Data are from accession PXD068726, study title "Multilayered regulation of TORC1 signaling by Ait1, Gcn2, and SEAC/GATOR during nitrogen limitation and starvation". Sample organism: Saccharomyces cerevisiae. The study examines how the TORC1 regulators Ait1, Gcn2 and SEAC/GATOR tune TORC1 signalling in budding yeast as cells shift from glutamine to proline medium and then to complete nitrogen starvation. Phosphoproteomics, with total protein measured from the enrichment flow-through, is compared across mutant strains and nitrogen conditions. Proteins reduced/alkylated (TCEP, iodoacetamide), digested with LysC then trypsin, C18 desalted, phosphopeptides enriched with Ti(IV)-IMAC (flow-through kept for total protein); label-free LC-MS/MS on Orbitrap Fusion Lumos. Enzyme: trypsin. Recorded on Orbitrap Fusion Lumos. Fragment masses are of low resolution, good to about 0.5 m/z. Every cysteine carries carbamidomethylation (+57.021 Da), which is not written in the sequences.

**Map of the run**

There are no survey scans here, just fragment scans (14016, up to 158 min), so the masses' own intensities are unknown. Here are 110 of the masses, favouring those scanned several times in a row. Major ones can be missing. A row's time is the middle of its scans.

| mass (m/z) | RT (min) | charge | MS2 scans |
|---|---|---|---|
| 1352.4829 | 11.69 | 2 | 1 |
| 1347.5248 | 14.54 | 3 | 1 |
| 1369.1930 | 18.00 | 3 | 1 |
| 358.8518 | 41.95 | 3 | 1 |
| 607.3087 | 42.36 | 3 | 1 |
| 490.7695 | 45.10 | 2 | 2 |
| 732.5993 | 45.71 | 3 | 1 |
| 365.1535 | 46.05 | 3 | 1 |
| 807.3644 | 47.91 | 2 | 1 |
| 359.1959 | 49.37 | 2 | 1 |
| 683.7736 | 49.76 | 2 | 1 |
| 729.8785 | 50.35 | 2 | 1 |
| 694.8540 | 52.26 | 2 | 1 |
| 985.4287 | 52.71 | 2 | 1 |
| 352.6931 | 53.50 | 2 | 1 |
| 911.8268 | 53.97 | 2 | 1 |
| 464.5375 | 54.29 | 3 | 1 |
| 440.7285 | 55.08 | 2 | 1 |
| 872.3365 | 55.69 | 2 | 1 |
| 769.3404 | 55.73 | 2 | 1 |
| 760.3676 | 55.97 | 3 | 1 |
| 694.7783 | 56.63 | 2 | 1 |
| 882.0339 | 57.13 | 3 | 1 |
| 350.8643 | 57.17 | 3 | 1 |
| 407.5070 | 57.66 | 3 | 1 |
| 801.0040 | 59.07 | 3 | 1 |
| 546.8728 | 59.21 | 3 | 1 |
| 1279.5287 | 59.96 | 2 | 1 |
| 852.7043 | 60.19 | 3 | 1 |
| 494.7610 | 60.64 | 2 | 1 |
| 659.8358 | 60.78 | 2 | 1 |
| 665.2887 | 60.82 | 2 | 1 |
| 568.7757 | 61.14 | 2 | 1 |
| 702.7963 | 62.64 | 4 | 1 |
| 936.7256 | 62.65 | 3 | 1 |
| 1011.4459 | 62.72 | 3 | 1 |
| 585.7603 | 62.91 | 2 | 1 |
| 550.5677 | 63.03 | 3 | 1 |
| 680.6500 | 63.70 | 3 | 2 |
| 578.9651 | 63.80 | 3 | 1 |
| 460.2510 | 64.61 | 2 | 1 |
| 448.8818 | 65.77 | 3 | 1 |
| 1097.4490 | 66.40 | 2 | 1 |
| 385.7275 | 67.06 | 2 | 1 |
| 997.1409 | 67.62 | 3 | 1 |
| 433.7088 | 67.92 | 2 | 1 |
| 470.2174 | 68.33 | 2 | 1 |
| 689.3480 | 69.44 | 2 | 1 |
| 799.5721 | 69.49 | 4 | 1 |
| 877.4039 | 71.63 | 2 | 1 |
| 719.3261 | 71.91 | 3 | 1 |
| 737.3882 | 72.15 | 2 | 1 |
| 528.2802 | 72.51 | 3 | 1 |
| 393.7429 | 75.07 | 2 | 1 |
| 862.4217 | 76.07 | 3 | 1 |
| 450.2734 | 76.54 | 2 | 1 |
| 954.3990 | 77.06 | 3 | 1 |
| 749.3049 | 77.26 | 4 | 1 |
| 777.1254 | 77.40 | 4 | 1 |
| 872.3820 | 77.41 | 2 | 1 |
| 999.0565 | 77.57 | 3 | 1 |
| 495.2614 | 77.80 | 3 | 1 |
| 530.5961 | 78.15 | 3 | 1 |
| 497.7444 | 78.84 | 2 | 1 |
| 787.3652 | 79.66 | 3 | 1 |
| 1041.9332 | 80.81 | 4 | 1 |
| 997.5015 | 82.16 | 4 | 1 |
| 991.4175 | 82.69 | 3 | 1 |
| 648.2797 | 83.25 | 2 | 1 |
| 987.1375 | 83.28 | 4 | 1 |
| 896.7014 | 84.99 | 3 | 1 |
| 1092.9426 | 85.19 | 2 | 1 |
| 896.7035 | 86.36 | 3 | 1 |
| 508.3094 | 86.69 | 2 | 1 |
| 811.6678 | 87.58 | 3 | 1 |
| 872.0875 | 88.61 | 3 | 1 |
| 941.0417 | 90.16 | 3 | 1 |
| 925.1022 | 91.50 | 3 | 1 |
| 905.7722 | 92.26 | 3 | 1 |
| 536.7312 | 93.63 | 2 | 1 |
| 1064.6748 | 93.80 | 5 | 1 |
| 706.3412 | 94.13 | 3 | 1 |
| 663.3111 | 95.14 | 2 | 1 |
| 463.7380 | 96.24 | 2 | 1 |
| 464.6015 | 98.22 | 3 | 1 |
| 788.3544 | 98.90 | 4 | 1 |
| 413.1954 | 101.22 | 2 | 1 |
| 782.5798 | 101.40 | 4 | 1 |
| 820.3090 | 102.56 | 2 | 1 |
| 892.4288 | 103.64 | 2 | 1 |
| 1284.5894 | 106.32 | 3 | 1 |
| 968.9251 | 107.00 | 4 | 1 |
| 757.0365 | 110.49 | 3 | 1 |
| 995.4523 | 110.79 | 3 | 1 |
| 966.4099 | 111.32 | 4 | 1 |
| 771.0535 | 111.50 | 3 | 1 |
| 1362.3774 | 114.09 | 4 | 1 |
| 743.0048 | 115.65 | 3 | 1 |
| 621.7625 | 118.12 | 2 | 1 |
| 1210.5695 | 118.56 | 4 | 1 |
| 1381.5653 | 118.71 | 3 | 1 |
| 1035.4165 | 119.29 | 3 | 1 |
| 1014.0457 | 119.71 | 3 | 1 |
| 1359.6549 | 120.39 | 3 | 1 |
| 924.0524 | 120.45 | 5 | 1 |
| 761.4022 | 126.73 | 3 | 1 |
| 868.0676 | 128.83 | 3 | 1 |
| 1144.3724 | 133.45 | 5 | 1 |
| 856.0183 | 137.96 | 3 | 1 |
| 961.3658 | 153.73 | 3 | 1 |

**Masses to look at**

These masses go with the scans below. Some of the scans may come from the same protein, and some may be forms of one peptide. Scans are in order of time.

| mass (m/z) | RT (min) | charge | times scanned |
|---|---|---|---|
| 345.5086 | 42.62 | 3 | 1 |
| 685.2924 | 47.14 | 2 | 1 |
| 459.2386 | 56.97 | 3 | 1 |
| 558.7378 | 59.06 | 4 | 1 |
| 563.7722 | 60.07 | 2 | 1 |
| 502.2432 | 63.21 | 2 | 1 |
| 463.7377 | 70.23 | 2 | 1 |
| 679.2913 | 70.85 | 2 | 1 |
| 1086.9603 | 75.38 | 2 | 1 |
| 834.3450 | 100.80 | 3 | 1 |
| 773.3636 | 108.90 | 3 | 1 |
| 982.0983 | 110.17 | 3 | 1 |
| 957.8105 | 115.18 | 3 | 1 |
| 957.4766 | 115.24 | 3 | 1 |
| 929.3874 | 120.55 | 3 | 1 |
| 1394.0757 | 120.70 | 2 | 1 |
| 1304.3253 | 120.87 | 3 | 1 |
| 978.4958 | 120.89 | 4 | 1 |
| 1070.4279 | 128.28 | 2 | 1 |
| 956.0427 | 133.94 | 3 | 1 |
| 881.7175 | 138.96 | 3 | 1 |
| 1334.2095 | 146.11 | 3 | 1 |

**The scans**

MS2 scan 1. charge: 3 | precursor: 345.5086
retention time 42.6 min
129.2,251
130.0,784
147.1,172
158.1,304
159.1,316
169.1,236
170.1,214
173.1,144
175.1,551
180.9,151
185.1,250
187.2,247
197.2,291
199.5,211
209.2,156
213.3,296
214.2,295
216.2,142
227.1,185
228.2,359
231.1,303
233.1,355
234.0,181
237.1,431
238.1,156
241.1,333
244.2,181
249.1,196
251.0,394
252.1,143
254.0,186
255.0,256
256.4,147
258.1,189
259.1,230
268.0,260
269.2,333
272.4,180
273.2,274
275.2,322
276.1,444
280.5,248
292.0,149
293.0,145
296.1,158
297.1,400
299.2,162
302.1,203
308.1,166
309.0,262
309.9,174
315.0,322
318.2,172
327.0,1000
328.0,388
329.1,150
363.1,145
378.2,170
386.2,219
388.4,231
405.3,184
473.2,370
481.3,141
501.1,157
Best match: TRGWEETR
Confidence in the match: 60%
Could also be: another sequence or form (40%)
From: 5-methyltetrahydropteroyltriglutamate--homocysteine methyltransferase (MET6, P05694), if the peptide is right
Identified fragments: 175.1 [y1], 276.1 [y2], 251.0 [b4 2+], 315.0 [b3], 159.1 [W immonium], 258.1 [b2 or y2-H2O], 405.3 [y3], 501.1 [b4]

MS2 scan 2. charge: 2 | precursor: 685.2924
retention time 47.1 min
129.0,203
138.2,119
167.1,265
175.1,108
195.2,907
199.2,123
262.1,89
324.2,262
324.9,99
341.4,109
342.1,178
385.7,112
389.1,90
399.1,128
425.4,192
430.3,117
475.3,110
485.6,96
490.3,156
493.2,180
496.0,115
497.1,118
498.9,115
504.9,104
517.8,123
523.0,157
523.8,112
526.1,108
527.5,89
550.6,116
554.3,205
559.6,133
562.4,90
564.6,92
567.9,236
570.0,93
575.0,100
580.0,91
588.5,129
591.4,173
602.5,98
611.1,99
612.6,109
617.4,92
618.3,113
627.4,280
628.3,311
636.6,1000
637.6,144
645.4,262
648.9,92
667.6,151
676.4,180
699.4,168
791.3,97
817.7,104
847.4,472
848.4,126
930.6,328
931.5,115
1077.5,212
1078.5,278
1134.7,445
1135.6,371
Best match: HGFT[Phospho]GNSVNNSR
Confidence in the match: 99%
From: Actin-regulating kinase PRK1 (PRK1, P40494)
Identified fragments: 636.6 [p-H3PO4 2+], 195.2 [b2], 847.4 [y8], 930.6 [y9-H3PO4], 167.1 [a2], 324.2 [b3-H2O], 1077.5 [y10-H3PO4], 676.4 [y6], 342.1 [b3], 523.0 [b4], 490.3 [y4], 848.4 [y8 13C], 931.5 [y9-H3PO4 13C], 175.1 [y1], 262.1 [y2]

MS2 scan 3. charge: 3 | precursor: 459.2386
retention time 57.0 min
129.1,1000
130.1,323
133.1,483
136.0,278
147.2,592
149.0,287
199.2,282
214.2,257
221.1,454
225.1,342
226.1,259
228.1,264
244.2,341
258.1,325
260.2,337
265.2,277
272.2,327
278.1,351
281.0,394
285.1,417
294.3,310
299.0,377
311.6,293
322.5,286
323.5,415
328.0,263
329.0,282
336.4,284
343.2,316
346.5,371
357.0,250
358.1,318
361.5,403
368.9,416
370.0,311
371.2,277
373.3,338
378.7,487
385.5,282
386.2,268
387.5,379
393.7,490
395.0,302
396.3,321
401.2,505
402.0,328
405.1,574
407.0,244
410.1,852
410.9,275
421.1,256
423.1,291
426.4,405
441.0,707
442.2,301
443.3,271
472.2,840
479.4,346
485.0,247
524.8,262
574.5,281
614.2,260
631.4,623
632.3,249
Best match: KVEDICNEQIK
Confidence in the match: 98%
From: Alanine--tRNA ligase, mitochondrial (ALA1, P40825)
Identified fragments: 472.2 [b4], 631.4 [y5], 147.2 [y1], 373.3 [b6 2+], 260.2 [y2], 396.3 [y6 2+], 228.1 [b2], 632.3 [y5 13C]

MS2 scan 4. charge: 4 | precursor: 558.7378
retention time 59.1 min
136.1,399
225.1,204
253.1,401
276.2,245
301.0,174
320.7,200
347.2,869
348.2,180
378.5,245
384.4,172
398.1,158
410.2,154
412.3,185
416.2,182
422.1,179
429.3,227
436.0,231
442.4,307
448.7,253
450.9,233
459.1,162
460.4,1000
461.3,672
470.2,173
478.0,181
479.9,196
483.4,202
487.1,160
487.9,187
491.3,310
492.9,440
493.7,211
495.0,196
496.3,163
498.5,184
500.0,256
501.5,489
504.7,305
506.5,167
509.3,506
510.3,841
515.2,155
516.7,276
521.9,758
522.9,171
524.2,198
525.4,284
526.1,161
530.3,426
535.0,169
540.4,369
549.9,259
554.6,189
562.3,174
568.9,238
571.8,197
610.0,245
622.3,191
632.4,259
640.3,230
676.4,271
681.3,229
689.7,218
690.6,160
Best match: DHYSHENDHQDVS[Phospho]QLATR
Confidence in the match: 95%
From: Zinc transporter (ZRT2, A7A129)
Identified fragments: 460.4 [y4 or b11 3+], 347.2 [y3], 253.1 [b2], 136.1 [Y immonium], 442.4 [b7 2+], 632.4 [b10 2+], 276.2 [y2], 640.3 [b5], 689.7 [b11 2+], 225.1 [a2], 320.7 [b5 2+], 416.2 [b3]

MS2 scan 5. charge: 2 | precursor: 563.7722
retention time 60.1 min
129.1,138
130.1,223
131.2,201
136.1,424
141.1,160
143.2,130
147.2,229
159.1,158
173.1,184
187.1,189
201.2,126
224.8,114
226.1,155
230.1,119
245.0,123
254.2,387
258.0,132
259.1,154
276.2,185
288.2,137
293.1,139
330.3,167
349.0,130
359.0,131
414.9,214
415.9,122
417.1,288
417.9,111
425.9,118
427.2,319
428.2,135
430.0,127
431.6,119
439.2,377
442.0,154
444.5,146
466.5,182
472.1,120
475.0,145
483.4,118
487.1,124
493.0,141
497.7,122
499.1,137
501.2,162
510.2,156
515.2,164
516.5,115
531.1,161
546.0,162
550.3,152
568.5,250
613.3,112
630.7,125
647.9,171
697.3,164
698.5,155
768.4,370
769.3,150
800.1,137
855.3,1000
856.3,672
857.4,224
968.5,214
Best match: GTISAEEYEK
Confidence in the match: 99%
From: 5-methyltetrahydropteroyltriglutamate--homocysteine methyltransferase (MET6, P05694)
Identified fragments: 855.3 [y7], 856.3 [y7 13C], 136.1 [Y immonium], 254.2 [b3-H2O], 439.2 [y3], 768.4 [y6], 568.5 [y4], 147.2 [y1], 130.1 [y1-NH3], 968.5 [y8], 276.2 [y2], 697.3 [y5], 141.1 [b2-H2O], 159.1 [b2], 550.3 [y4-H2O], 769.3 [y6 13C], 129.1 [y1-H2O]

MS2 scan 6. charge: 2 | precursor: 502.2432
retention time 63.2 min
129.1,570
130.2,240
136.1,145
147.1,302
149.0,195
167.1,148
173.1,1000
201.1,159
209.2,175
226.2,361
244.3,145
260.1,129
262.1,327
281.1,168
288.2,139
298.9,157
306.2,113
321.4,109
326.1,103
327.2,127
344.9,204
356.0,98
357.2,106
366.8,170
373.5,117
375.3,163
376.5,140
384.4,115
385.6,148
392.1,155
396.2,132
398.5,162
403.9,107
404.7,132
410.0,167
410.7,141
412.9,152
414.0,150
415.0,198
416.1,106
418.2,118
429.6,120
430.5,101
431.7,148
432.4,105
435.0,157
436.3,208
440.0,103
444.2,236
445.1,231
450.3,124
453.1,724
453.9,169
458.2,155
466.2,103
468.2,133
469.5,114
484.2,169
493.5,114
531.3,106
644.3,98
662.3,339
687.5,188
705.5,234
Best match: no confident match

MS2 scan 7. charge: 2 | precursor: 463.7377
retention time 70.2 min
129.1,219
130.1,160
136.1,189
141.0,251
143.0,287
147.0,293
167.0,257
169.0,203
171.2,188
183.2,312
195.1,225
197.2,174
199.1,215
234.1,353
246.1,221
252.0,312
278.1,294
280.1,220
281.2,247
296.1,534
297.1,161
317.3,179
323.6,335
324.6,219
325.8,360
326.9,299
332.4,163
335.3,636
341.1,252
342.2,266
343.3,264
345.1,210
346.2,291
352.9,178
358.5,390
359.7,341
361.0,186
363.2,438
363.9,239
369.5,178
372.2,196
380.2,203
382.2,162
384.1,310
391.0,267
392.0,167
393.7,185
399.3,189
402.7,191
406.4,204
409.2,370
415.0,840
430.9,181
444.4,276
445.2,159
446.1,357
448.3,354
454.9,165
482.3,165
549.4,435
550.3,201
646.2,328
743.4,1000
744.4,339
Best match: LS[Phospho]PTITSK
Confidence in the match: 99%
From: Actin-regulating kinase PRK1 (PRK1, P40494)
Identified fragments: 415.0 [p-H3PO4 2+], 335.3 [y3], 549.4 [y5], 448.3 [y4], 234.1 [y2], 646.2 [y6], 183.2 [b2-H3PO4], 147.0 [y1], 281.2 [b2], 280.1 [b3-H3PO4], 129.1 [y1-H2O], 550.3 [y5 13C], 454.9 [p-H2O 2+]

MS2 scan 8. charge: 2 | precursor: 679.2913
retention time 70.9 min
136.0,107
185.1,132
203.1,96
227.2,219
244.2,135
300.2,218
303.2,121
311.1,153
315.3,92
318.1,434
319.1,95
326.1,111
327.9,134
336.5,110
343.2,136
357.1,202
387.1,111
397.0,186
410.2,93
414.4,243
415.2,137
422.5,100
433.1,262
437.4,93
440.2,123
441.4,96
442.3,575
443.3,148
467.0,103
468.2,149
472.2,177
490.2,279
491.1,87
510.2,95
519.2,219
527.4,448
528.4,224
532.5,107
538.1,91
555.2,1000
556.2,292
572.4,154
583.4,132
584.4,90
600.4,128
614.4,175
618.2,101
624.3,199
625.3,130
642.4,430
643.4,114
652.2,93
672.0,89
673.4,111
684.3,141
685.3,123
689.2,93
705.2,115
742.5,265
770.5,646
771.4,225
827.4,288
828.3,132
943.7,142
Best match: SRVVLSQGDS[Phospho]DD
Confidence in the match: 99%
From: Topoisomerase 1-associated factor 1 (TOF1, P53840)
Identified fragments: 555.2 [b5], 770.5 [b7], 442.3 [b4], 527.4 [a5], 318.1 [y3-H3PO4], 642.4 [b6], 556.2 [b5 13C], 827.4 [b8], 490.2 [y5-H3PO4], 433.1 [y4-H3PO4], 414.4 [a4 or b8 2+], 771.4 [b7 13C], 227.2 [b2-NH3], 624.3 [b6-H2O], 443.3 [b4 13C], 343.2 [b3], 244.2 [b2], 828.3 [b8 13C], 705.2 [y7-H3PO4], 643.4 [b6 13C], 326.1 [b3-NH3], 618.2 [y6-H3PO4], 315.3 [a3], 491.1 [y5-H3PO4 13C]

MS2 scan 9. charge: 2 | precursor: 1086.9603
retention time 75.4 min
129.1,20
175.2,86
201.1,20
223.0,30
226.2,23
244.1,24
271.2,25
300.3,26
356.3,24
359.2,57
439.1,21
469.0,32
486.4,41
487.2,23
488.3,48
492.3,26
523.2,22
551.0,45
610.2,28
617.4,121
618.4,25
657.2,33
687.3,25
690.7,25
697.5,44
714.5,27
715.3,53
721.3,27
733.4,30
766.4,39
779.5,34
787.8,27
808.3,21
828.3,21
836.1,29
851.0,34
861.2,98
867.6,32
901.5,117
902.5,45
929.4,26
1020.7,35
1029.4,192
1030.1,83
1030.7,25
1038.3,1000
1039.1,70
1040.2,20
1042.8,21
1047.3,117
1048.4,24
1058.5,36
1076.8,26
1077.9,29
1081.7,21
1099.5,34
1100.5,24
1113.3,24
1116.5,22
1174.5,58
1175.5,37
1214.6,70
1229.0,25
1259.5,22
Best match: RSLEASAADES[Phospho]DEDEEAIR
Confidence in the match: 98%
From: Topoisomerase 1-associated factor 1 (TOF1, P53840)
Identified fragments: 1038.3 [p-H3PO4 2+], 617.4 [y5], 901.5 [b9], 861.2 [y7], 175.2 [y1], 1214.6 [b12-H3PO4], 1174.5 [y10-H3PO4], 359.2 [y3], 488.3 [y4], 902.5 [b9 13C], 697.5 [b7-H2O], 486.4 [b4], 1175.5 [y10-H3PO4 13C], 1099.5 [b11-H3PO4], 1030.7 [b10], 618.4 [y5 13C], 271.2 [y2-NH3], 244.1 [b2], 1100.5 [b11-H3PO4 13C], 226.2 [b2-H2O], 129.1 [a1]

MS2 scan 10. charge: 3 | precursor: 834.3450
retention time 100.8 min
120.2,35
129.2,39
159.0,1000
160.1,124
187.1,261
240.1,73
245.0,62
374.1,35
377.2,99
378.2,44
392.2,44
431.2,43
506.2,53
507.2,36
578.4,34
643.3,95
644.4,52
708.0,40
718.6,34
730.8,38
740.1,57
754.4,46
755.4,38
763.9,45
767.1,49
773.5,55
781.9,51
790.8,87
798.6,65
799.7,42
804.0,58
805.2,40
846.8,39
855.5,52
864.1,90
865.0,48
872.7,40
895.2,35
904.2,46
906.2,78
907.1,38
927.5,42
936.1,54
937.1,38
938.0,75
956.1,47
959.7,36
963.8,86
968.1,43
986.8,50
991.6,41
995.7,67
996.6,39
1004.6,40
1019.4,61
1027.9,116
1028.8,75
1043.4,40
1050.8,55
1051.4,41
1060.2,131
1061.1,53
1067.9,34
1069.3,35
Best match: none found

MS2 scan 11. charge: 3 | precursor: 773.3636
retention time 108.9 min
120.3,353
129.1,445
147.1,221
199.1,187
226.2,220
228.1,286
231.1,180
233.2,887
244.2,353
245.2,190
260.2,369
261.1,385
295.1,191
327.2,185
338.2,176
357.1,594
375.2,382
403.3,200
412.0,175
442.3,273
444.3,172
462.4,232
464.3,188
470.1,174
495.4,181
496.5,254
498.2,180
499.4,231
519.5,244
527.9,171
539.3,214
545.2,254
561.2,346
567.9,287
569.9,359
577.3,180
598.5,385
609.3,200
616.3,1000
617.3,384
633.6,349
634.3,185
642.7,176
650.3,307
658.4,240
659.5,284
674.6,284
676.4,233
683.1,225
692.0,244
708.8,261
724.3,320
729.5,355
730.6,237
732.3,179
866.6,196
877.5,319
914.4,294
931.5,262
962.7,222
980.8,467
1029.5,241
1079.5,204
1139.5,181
Best match: FLNINRVCS[Phospho]SDSDLPGSDIK with an M+1 precursor
Confidence in the match: 55%
Could also be: FLNINRVCSS[Phospho]DSDLPGSDIK with an M+1 precursor (35%)
The doubt is over which residue is modified.
From: Calcium/calmodulin-dependent protein kinase I (CMK1, P27466)
Identified fragments (best match): 616.3 [y6], 233.2 [a2], 357.1 [b3-H2O], 129.1 [y1-H2O], 261.1 [b2], 617.3 [y6 13C], 375.2 [y3 or b3], 260.2 [y2], 729.5 [y7], 724.3 [y19 3+], 931.5 [y9], 462.4 [y4], 147.1 [y1], 866.6 [y16-H3PO4 2+], 444.3 [y4-H2O]

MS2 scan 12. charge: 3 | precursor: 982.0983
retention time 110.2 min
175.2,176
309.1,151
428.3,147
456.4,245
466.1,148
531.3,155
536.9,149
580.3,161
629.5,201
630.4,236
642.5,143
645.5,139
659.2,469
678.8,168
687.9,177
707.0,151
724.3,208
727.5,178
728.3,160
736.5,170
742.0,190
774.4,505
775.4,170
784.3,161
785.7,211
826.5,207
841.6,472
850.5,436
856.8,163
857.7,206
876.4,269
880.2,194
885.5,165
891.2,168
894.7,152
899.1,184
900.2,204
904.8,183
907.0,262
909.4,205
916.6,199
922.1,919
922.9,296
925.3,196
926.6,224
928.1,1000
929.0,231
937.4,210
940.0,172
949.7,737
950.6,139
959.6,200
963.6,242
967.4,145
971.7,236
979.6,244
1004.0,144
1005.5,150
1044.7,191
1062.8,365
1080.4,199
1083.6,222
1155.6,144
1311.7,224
Best match: EREEDDRLS[Phospho]EDDLDLLM[Oxidation]ENAGVER
Confidence in the match: 99%
From: Transcription elongation factor SPT6 (SPT6, P23615)
Identified fragments: 949.7 [p-H3PO4 3+], 774.4 [y7], 841.6 [b13 2+], 659.2 [b5], 850.5 [b14-H3PO4 2+], 907.0 [b15-H3PO4 2+], 963.6 [b16-H3PO4 2+], 785.7 [b12 2+], 175.2 [y1], 775.4 [y7 13C], 736.5 [b12-H3PO4 2+], 678.8 [b11-H3PO4 2+], 531.3 [y5], 645.5 [y6]

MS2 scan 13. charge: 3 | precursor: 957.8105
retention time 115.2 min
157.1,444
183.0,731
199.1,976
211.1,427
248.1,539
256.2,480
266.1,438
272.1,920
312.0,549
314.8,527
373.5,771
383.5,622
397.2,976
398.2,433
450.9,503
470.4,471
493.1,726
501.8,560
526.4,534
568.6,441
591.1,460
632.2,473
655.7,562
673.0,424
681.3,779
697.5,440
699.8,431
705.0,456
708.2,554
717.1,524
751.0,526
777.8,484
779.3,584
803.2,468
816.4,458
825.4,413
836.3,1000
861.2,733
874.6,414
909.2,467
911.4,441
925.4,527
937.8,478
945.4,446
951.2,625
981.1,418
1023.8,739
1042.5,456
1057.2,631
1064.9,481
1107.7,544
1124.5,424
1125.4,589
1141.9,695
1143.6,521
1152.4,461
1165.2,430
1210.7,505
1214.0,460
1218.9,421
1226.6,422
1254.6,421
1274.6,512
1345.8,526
Best match: TPLNVTAVDNSSHLISPDVSVSS[Phospho]PTPR with an M+1 precursor
Confidence in the match: 30%
Could also be: TPLNVTAVDNSSHLIS[Phospho]PDVSVSSPTPR with an M+1 precursor (20%); TPLNVTAVDNSSHLISPDVS[Phospho]VSSPTPR with an M+1 precursor (10%); TPLNVTAVDNSSHLISPDVSVS[Phospho]SPTPR with an M+1 precursor (5%); another sequence or form (35%)
The doubt is over which residue is modified.
From: E3 SUMO-protein ligase SIZ1 (SIZ1, Q04195), if the peptide is right
Identified fragments (best match): 836.3 [y15 2+], 199.1 [b2], 272.1 [y2], 1210.7 [y12-H3PO4], 470.4 [y4], 911.4 [b9], 697.5 [b7], 1124.5 [y10], 825.4 [b16 2+]

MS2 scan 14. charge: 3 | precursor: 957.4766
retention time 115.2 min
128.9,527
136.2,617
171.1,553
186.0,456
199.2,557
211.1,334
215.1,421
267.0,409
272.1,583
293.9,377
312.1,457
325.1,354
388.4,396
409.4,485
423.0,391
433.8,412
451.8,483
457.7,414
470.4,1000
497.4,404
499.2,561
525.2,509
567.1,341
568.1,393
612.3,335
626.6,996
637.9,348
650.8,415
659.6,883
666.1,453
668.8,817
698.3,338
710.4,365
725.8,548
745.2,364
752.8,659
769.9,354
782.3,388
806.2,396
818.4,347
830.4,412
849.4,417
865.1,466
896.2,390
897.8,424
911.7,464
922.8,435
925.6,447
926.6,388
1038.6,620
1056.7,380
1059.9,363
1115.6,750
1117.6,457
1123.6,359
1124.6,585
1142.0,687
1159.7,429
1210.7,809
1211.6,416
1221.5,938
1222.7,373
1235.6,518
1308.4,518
Best match: TPLNVTAVDNSSHLIS[Phospho]PDVSVSSPTPR
Confidence in the match: 40%
Could also be: TPLNVTAVDNSSHLISPDVSVSS[Phospho]PTPR (30%); TPLNVTAVDNSSHLISPDVS[Phospho]VSSPTPR (10%); TPLNVTAVDNSSHLISPDVSVS[Phospho]SPTPR (5%)
The doubt is over which residue is modified.
From: E3 SUMO-protein ligase SIZ1 (SIZ1, Q04195)
Identified fragments (best match): 470.4 [y4], 626.6 [b6], 1210.7 [y12-H3PO4], 272.1 [y2], 199.2 [b2], 725.8 [b14 2+ or y20 3+], 911.7 [b9], 922.8 [b18-H3PO4 2+], 1211.6 [y12-H3PO4 13C], 830.4 [y8], 782.3 [b15 2+]

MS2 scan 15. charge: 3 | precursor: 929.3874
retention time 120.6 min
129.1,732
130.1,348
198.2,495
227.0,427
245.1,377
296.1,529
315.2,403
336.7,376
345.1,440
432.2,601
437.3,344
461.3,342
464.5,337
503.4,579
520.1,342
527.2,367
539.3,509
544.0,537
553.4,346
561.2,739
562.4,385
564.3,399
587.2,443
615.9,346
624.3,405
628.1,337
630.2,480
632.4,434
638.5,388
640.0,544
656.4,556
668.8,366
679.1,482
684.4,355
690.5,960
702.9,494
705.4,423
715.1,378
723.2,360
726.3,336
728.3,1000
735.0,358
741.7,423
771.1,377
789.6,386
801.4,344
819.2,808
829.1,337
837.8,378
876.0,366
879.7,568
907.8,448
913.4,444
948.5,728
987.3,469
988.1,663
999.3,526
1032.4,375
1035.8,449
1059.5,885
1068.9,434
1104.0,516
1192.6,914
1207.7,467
Best match: QDS[Phospho]TSKLEDFFSEDEEEEESGLR
Confidence in the match: 35%
Could also be: QDSTS[Phospho]KLEDFFSEDEEEEESGLR (35%); QDST[Phospho]SKLEDFFSEDEEEEESGLR (20%); QDSTSKLEDFFS[Phospho]EDEEEEESGLR (5%)
The doubt is over which residue is modified.
From: Transcription elongation factor SPT6 (SPT6, P23615)
Identified fragments (best match): 690.5 [y6], 1192.6 [y10], 819.2 [y7], 561.2 [y5], 948.5 [y8], 432.2 [y4], 345.1 [y3], 684.4 [b12-H3PO4 2+]

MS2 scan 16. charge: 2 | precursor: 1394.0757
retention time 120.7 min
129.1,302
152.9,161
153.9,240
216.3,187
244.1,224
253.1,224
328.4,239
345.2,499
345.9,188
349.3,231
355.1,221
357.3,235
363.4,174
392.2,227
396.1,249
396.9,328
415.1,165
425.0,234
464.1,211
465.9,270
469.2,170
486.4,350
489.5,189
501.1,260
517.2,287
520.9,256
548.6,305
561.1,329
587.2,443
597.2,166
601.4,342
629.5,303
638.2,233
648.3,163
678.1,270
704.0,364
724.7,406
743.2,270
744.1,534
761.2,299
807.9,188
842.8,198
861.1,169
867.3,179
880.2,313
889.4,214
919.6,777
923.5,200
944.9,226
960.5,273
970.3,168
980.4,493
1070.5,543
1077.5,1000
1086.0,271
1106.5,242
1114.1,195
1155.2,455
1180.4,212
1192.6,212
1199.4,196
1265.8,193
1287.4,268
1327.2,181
Best match: QDSTSKLEDFFS[Phospho]EDEEEEESGLR with an M+1 precursor
Confidence in the match: 55%
Could also be: QDS[Phospho]TSKLEDFFSEDEEEEESGLR with an M+1 precursor (10%); QDSTS[Phospho]KLEDFFSEDEEEEESGLR with an M+1 precursor (10%); QDST[Phospho]SKLEDFFSEDEEEEESGLR with an M+1 precursor (5%); another sequence or form (20%)
The doubt is over which residue is modified.
From: Transcription elongation factor SPT6 (SPT6, P23615), if the peptide is right
Identified fragments (best match): 1077.5 [y9], 1070.5 [y17 2+], 345.2 [y3], 561.1 [y5], 743.2 [b7-NH3], 501.1 [b5-H2O], 244.1 [b2], 889.4 [b8], 1192.6 [y10], 842.8 [y14-H3PO4 2+], 216.3 [a2], 415.1 [b4-NH3 or y4-NH3]

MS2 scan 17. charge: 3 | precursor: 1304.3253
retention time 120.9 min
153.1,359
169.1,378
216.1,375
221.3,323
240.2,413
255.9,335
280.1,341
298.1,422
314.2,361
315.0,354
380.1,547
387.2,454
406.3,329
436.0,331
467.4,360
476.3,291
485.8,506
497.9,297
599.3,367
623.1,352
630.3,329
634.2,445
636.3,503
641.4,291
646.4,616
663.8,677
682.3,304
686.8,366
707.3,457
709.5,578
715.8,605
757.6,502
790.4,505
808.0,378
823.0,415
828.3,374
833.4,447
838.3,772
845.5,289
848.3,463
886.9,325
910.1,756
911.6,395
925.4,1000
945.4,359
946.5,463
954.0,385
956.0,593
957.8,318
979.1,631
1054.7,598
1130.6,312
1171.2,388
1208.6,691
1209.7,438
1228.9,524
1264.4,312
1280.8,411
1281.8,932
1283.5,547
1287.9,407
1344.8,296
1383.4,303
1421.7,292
Best match: VSAINRPNNYVDSETQTIDNMAVPNLKLS[Phospho]PTITSK
Confidence in the match: 80%
Could also be: another sequence or form (20%)
From: Actin-regulating kinase PRK1 (PRK1, P40494), if the peptide is right
Identified fragments: 1281.8 [y11], 646.4 [y6], 1054.7 [y9], 1228.9 [b11], 1280.8 [y12-H3PO4]

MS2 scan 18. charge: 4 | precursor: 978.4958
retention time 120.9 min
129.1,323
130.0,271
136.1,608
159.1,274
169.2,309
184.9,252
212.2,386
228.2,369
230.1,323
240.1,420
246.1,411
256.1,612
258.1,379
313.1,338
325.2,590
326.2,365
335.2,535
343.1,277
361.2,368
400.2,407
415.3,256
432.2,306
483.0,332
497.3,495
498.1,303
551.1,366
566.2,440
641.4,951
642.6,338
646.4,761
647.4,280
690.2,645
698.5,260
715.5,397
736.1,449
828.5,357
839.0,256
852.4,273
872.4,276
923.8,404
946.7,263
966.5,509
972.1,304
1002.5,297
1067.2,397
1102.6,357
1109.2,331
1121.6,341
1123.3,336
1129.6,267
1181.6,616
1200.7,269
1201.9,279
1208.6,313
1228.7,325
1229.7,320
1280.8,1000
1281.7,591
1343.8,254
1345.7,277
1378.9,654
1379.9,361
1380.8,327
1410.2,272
Best match: VSAINRPNNYVDSETQTIDNMAVPNLKLS[Phospho]PTITSK
Confidence in the match: 85%
Could also be: another sequence or form (15%)
From: Actin-regulating kinase PRK1 (PRK1, P40494)
Identified fragments: 1280.8 [y12-H3PO4], 641.4 [b6], 646.4 [y6], 1378.9 [y12], 136.1 [Y immonium], 1281.7 [y11], 335.2 [y3], 966.5 [b9], 240.1 [b3-H2O], 258.1 [b3], 1379.9 [y12 13C], 828.5 [y8-H3PO4], 1121.6 [b30 3+], 1228.7 [b11], 230.1 [a3], 129.1 [y1-H2O], 647.4 [y6 13C], 159.1 [a2], 852.4 [b8], 1200.7 [a11], 1129.6 [b10], 1343.8 [b12]

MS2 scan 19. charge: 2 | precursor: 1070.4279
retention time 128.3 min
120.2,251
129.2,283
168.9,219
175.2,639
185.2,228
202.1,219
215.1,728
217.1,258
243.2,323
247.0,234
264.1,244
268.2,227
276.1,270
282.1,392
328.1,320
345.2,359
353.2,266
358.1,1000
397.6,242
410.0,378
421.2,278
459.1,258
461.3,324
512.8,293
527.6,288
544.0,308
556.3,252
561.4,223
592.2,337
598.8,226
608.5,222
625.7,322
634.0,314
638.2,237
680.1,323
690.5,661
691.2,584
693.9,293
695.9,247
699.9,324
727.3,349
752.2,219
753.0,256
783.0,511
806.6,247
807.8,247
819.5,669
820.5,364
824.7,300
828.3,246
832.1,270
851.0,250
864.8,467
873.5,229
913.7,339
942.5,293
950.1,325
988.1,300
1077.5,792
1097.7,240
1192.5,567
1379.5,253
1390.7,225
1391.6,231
Best match: LEDFFS[Phospho]EDEEEEESGLR
Confidence in the match: 99%
From: Transcription elongation factor SPT6 (SPT6, P23615)
Identified fragments: 358.1 [b3], 1077.5 [y9], 215.1 [a2], 819.5 [y7], 690.5 [y6], 175.2 [y1], 1192.5 [y10], 820.5 [y7 13C], 345.2 [y3], 243.2 [b2], 120.2 [F immonium], 695.9 [y12-H3PO4 2+], 1391.6 [y12-H3PO4 13C], 1390.7 [y12-H3PO4], 561.4 [y5]

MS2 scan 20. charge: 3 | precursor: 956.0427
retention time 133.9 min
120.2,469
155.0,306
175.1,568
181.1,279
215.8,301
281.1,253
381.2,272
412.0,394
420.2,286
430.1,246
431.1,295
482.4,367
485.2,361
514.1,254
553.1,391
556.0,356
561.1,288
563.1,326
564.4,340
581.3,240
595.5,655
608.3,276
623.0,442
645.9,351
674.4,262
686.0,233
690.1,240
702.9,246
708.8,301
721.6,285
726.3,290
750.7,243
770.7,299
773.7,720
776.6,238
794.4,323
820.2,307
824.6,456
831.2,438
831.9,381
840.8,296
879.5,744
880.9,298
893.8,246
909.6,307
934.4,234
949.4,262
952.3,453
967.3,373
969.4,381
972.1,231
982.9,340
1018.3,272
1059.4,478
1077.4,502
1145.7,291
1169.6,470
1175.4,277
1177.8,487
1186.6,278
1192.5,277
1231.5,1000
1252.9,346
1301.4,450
Best match: QDS[Phospho]TSKLEDFFS[Phospho]EDEEEEESGLR
Confidence in the match: 30%
Could also be: QDSTS[Phospho]KLEDFFS[Phospho]EDEEEEESGLR (20%); QDST[Phospho]SKLEDFFS[Phospho]EDEEEEESGLR (15%); QDS[Phospho]TS[Phospho]KLEDFFSEDEEEEESGLR (10%); another sequence or form (25%)
The doubt is over which residue is modified.
From: Transcription elongation factor SPT6 (SPT6, P23615), if the peptide is right
Identified fragments (best match): 1231.5 [b10], 773.7 [b12 2+], 175.1 [y1], 1077.4 [y9], 1177.8 [y19 2+], 120.2 [F immonium], 969.4 [b8], 485.2 [b8 2+], 561.1 [y5], 1192.5 [y10], 1175.4 [y10-NH3], 949.4 [y15 2+], 281.1 [y5 2+], 690.1 [b11 2+ or y6]

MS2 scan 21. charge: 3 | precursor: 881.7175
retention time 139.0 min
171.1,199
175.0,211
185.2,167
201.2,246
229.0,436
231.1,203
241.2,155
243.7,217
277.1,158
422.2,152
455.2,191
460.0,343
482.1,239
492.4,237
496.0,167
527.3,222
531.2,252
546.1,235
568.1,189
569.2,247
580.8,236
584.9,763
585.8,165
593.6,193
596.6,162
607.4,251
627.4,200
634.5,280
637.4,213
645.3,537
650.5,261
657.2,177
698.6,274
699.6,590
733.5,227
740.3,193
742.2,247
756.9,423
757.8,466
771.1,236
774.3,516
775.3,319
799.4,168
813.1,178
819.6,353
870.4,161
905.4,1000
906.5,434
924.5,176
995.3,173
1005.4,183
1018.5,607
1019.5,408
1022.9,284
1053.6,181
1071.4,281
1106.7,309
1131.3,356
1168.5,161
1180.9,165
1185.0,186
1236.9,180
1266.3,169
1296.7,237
Against scan 12, the neutral mass is about 301.14 Da lighter. Recurring here: that scan's y1, y5, y6 and y7.
Best match: EEDDRLS[Phospho]EDDLDLLMENAGVER
Confidence in the match: 99%
From: Transcription elongation factor SPT6 (SPT6, P23615)
Identified fragments: 905.4 [y8], 1018.5 [y9], 699.6 [b11 2+], 645.3 [y6], 774.3 [y7], 906.5 [y8 13C], 756.9 [b12 2+], 1019.5 [y9 13C], 1131.3 [y10], 460.0 [y4], 775.3 [y7 13C], 1071.4 [b9-H3PO4], 650.5 [b11-H3PO4 2+], 531.2 [y5], 175.0 [y1], 231.1 [a2 or y4 2+], 627.4 [y6-H2O or b5-H2O], 740.3 [b6-H2O]

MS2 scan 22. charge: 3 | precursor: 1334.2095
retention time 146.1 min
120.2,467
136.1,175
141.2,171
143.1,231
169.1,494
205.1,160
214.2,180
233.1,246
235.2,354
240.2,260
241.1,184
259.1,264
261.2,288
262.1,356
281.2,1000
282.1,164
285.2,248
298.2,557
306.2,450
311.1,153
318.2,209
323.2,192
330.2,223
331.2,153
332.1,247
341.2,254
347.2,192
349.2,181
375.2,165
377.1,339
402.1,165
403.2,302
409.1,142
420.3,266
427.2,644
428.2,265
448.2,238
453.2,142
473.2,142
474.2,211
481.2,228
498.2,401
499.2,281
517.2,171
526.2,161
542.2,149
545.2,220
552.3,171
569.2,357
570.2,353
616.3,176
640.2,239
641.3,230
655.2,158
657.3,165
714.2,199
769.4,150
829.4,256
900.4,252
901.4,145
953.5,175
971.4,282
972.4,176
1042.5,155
Best match: YAAAAPAATS[Phospho]AASGDAAPAEEAAAEEEEESDDDMGFGLFD
Confidence in the match: 20%
Could also be: YAAAAPAATSAASGDAAPAEEAAAEEEEES[Phospho]DDDMGFGLFD (20%); YAAAAPAATSAAS[Phospho]GDAAPAEEAAAEEEEESDDDMGFGLFD (15%); YAAAAPAAT[Phospho]SAASGDAAPAEEAAAEEEEESDDDMGFGLFD (10%); another sequence or form (35%)
The doubt is over which residue is modified.
From: Large ribosomal subunit protein uL10 (RPP0, P05317), if the peptide is right
Identified fragments (best match): 281.2 [y2], 120.2 [F immonium], 306.2 [b3], 235.2 [b2], 377.1 [b4], 448.2 [b5], 545.2 [b6], 616.3 [b7], 136.1 [Y immonium], 655.2 [y6]

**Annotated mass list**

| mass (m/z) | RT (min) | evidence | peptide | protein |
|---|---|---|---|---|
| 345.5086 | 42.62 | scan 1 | TRGWEETR (uncertain) | MET6, if the peptide is right |
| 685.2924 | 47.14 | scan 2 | HGFT[Phospho]GNSVNNSR | PRK1 |
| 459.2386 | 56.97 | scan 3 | KVEDICNEQIK | ALA1 |
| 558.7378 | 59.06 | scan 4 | DHYSHENDHQDVS[Phospho]QLATR | ZRT2 |
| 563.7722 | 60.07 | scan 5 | GTISAEEYEK | MET6 |
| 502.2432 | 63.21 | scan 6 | no label | - |
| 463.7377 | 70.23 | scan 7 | LS[Phospho]PTITSK | PRK1 |
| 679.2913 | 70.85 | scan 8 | SRVVLSQGDS[Phospho]DD | TOF1 |
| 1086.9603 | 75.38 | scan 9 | RSLEASAADES[Phospho]DEDEEAIR | TOF1 |
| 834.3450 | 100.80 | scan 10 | no label | - |
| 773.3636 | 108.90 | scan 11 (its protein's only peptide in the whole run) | FLNINRVCS[Phospho]SDSDLPGSDIK with an M+1 precursor (site uncertain) | CMK1 (rests on one peptide) |
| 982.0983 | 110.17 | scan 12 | EREEDDRLS[Phospho]EDDLDLLM[Oxidation]ENAGVER | SPT6 |
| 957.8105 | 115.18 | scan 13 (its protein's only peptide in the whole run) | TPLNVTAVDNSSHLISPDVSVSS[Phospho]PTPR with an M+1 precursor (only a guess) | SIZ1, if the peptide is right (rests on one peptide) |
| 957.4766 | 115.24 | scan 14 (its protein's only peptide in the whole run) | TPLNVTAVDNSSHLIS[Phospho]PDVSVSSPTPR (site uncertain) | SIZ1 (rests on one peptide) |
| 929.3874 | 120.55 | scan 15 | QDS[Phospho]TSKLEDFFSEDEEEEESGLR (site uncertain) | SPT6 |
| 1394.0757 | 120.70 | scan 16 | QDSTSKLEDFFS[Phospho]EDEEEEESGLR with an M+1 precursor (uncertain) | SPT6, if the peptide is right |
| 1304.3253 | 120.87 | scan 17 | VSAINRPNNYVDSETQTIDNMAVPNLKLS[Phospho]PTITSK (uncertain) | PRK1, if the peptide is right |
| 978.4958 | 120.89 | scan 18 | VSAINRPNNYVDSETQTIDNMAVPNLKLS[Phospho]PTITSK | PRK1 |
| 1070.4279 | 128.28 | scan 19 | LEDFFS[Phospho]EDEEEEESGLR | SPT6 |
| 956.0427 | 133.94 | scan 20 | QDS[Phospho]TSKLEDFFS[Phospho]EDEEEEESGLR (only a guess) | SPT6, if the peptide is right |
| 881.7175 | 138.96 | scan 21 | EEDDRLS[Phospho]EDDLDLLMENAGVER | SPT6 |
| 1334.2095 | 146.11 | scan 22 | YAAAAPAATS[Phospho]AASGDAAPAEEAAAEEEEESDDDMGFGLFD (only a guess) | RPP0, if the peptide is right |

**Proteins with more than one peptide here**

- Scans 2, 7 and 18: 3 peptides of Actin-regulating kinase PRK1 (PRK1, P40494). These scans cover residues 456-490 and 550-561 of its 810 residues. Scan 17 may belong here too.
- Scans 8 and 9: 2 peptides of Topoisomerase 1-associated factor 1 (TOF1, P53840). These scans cover residues 1203-1221 and 1227-1238 of its 1238 residues.
- Scans 12, 15, 19 and 21: 4 peptides of Transcription elongation factor SPT6 (SPT6, P23615). These scans cover residues 86-109 and 144-166 of its 1451 residues. Scans 16 and 20 may belong here too.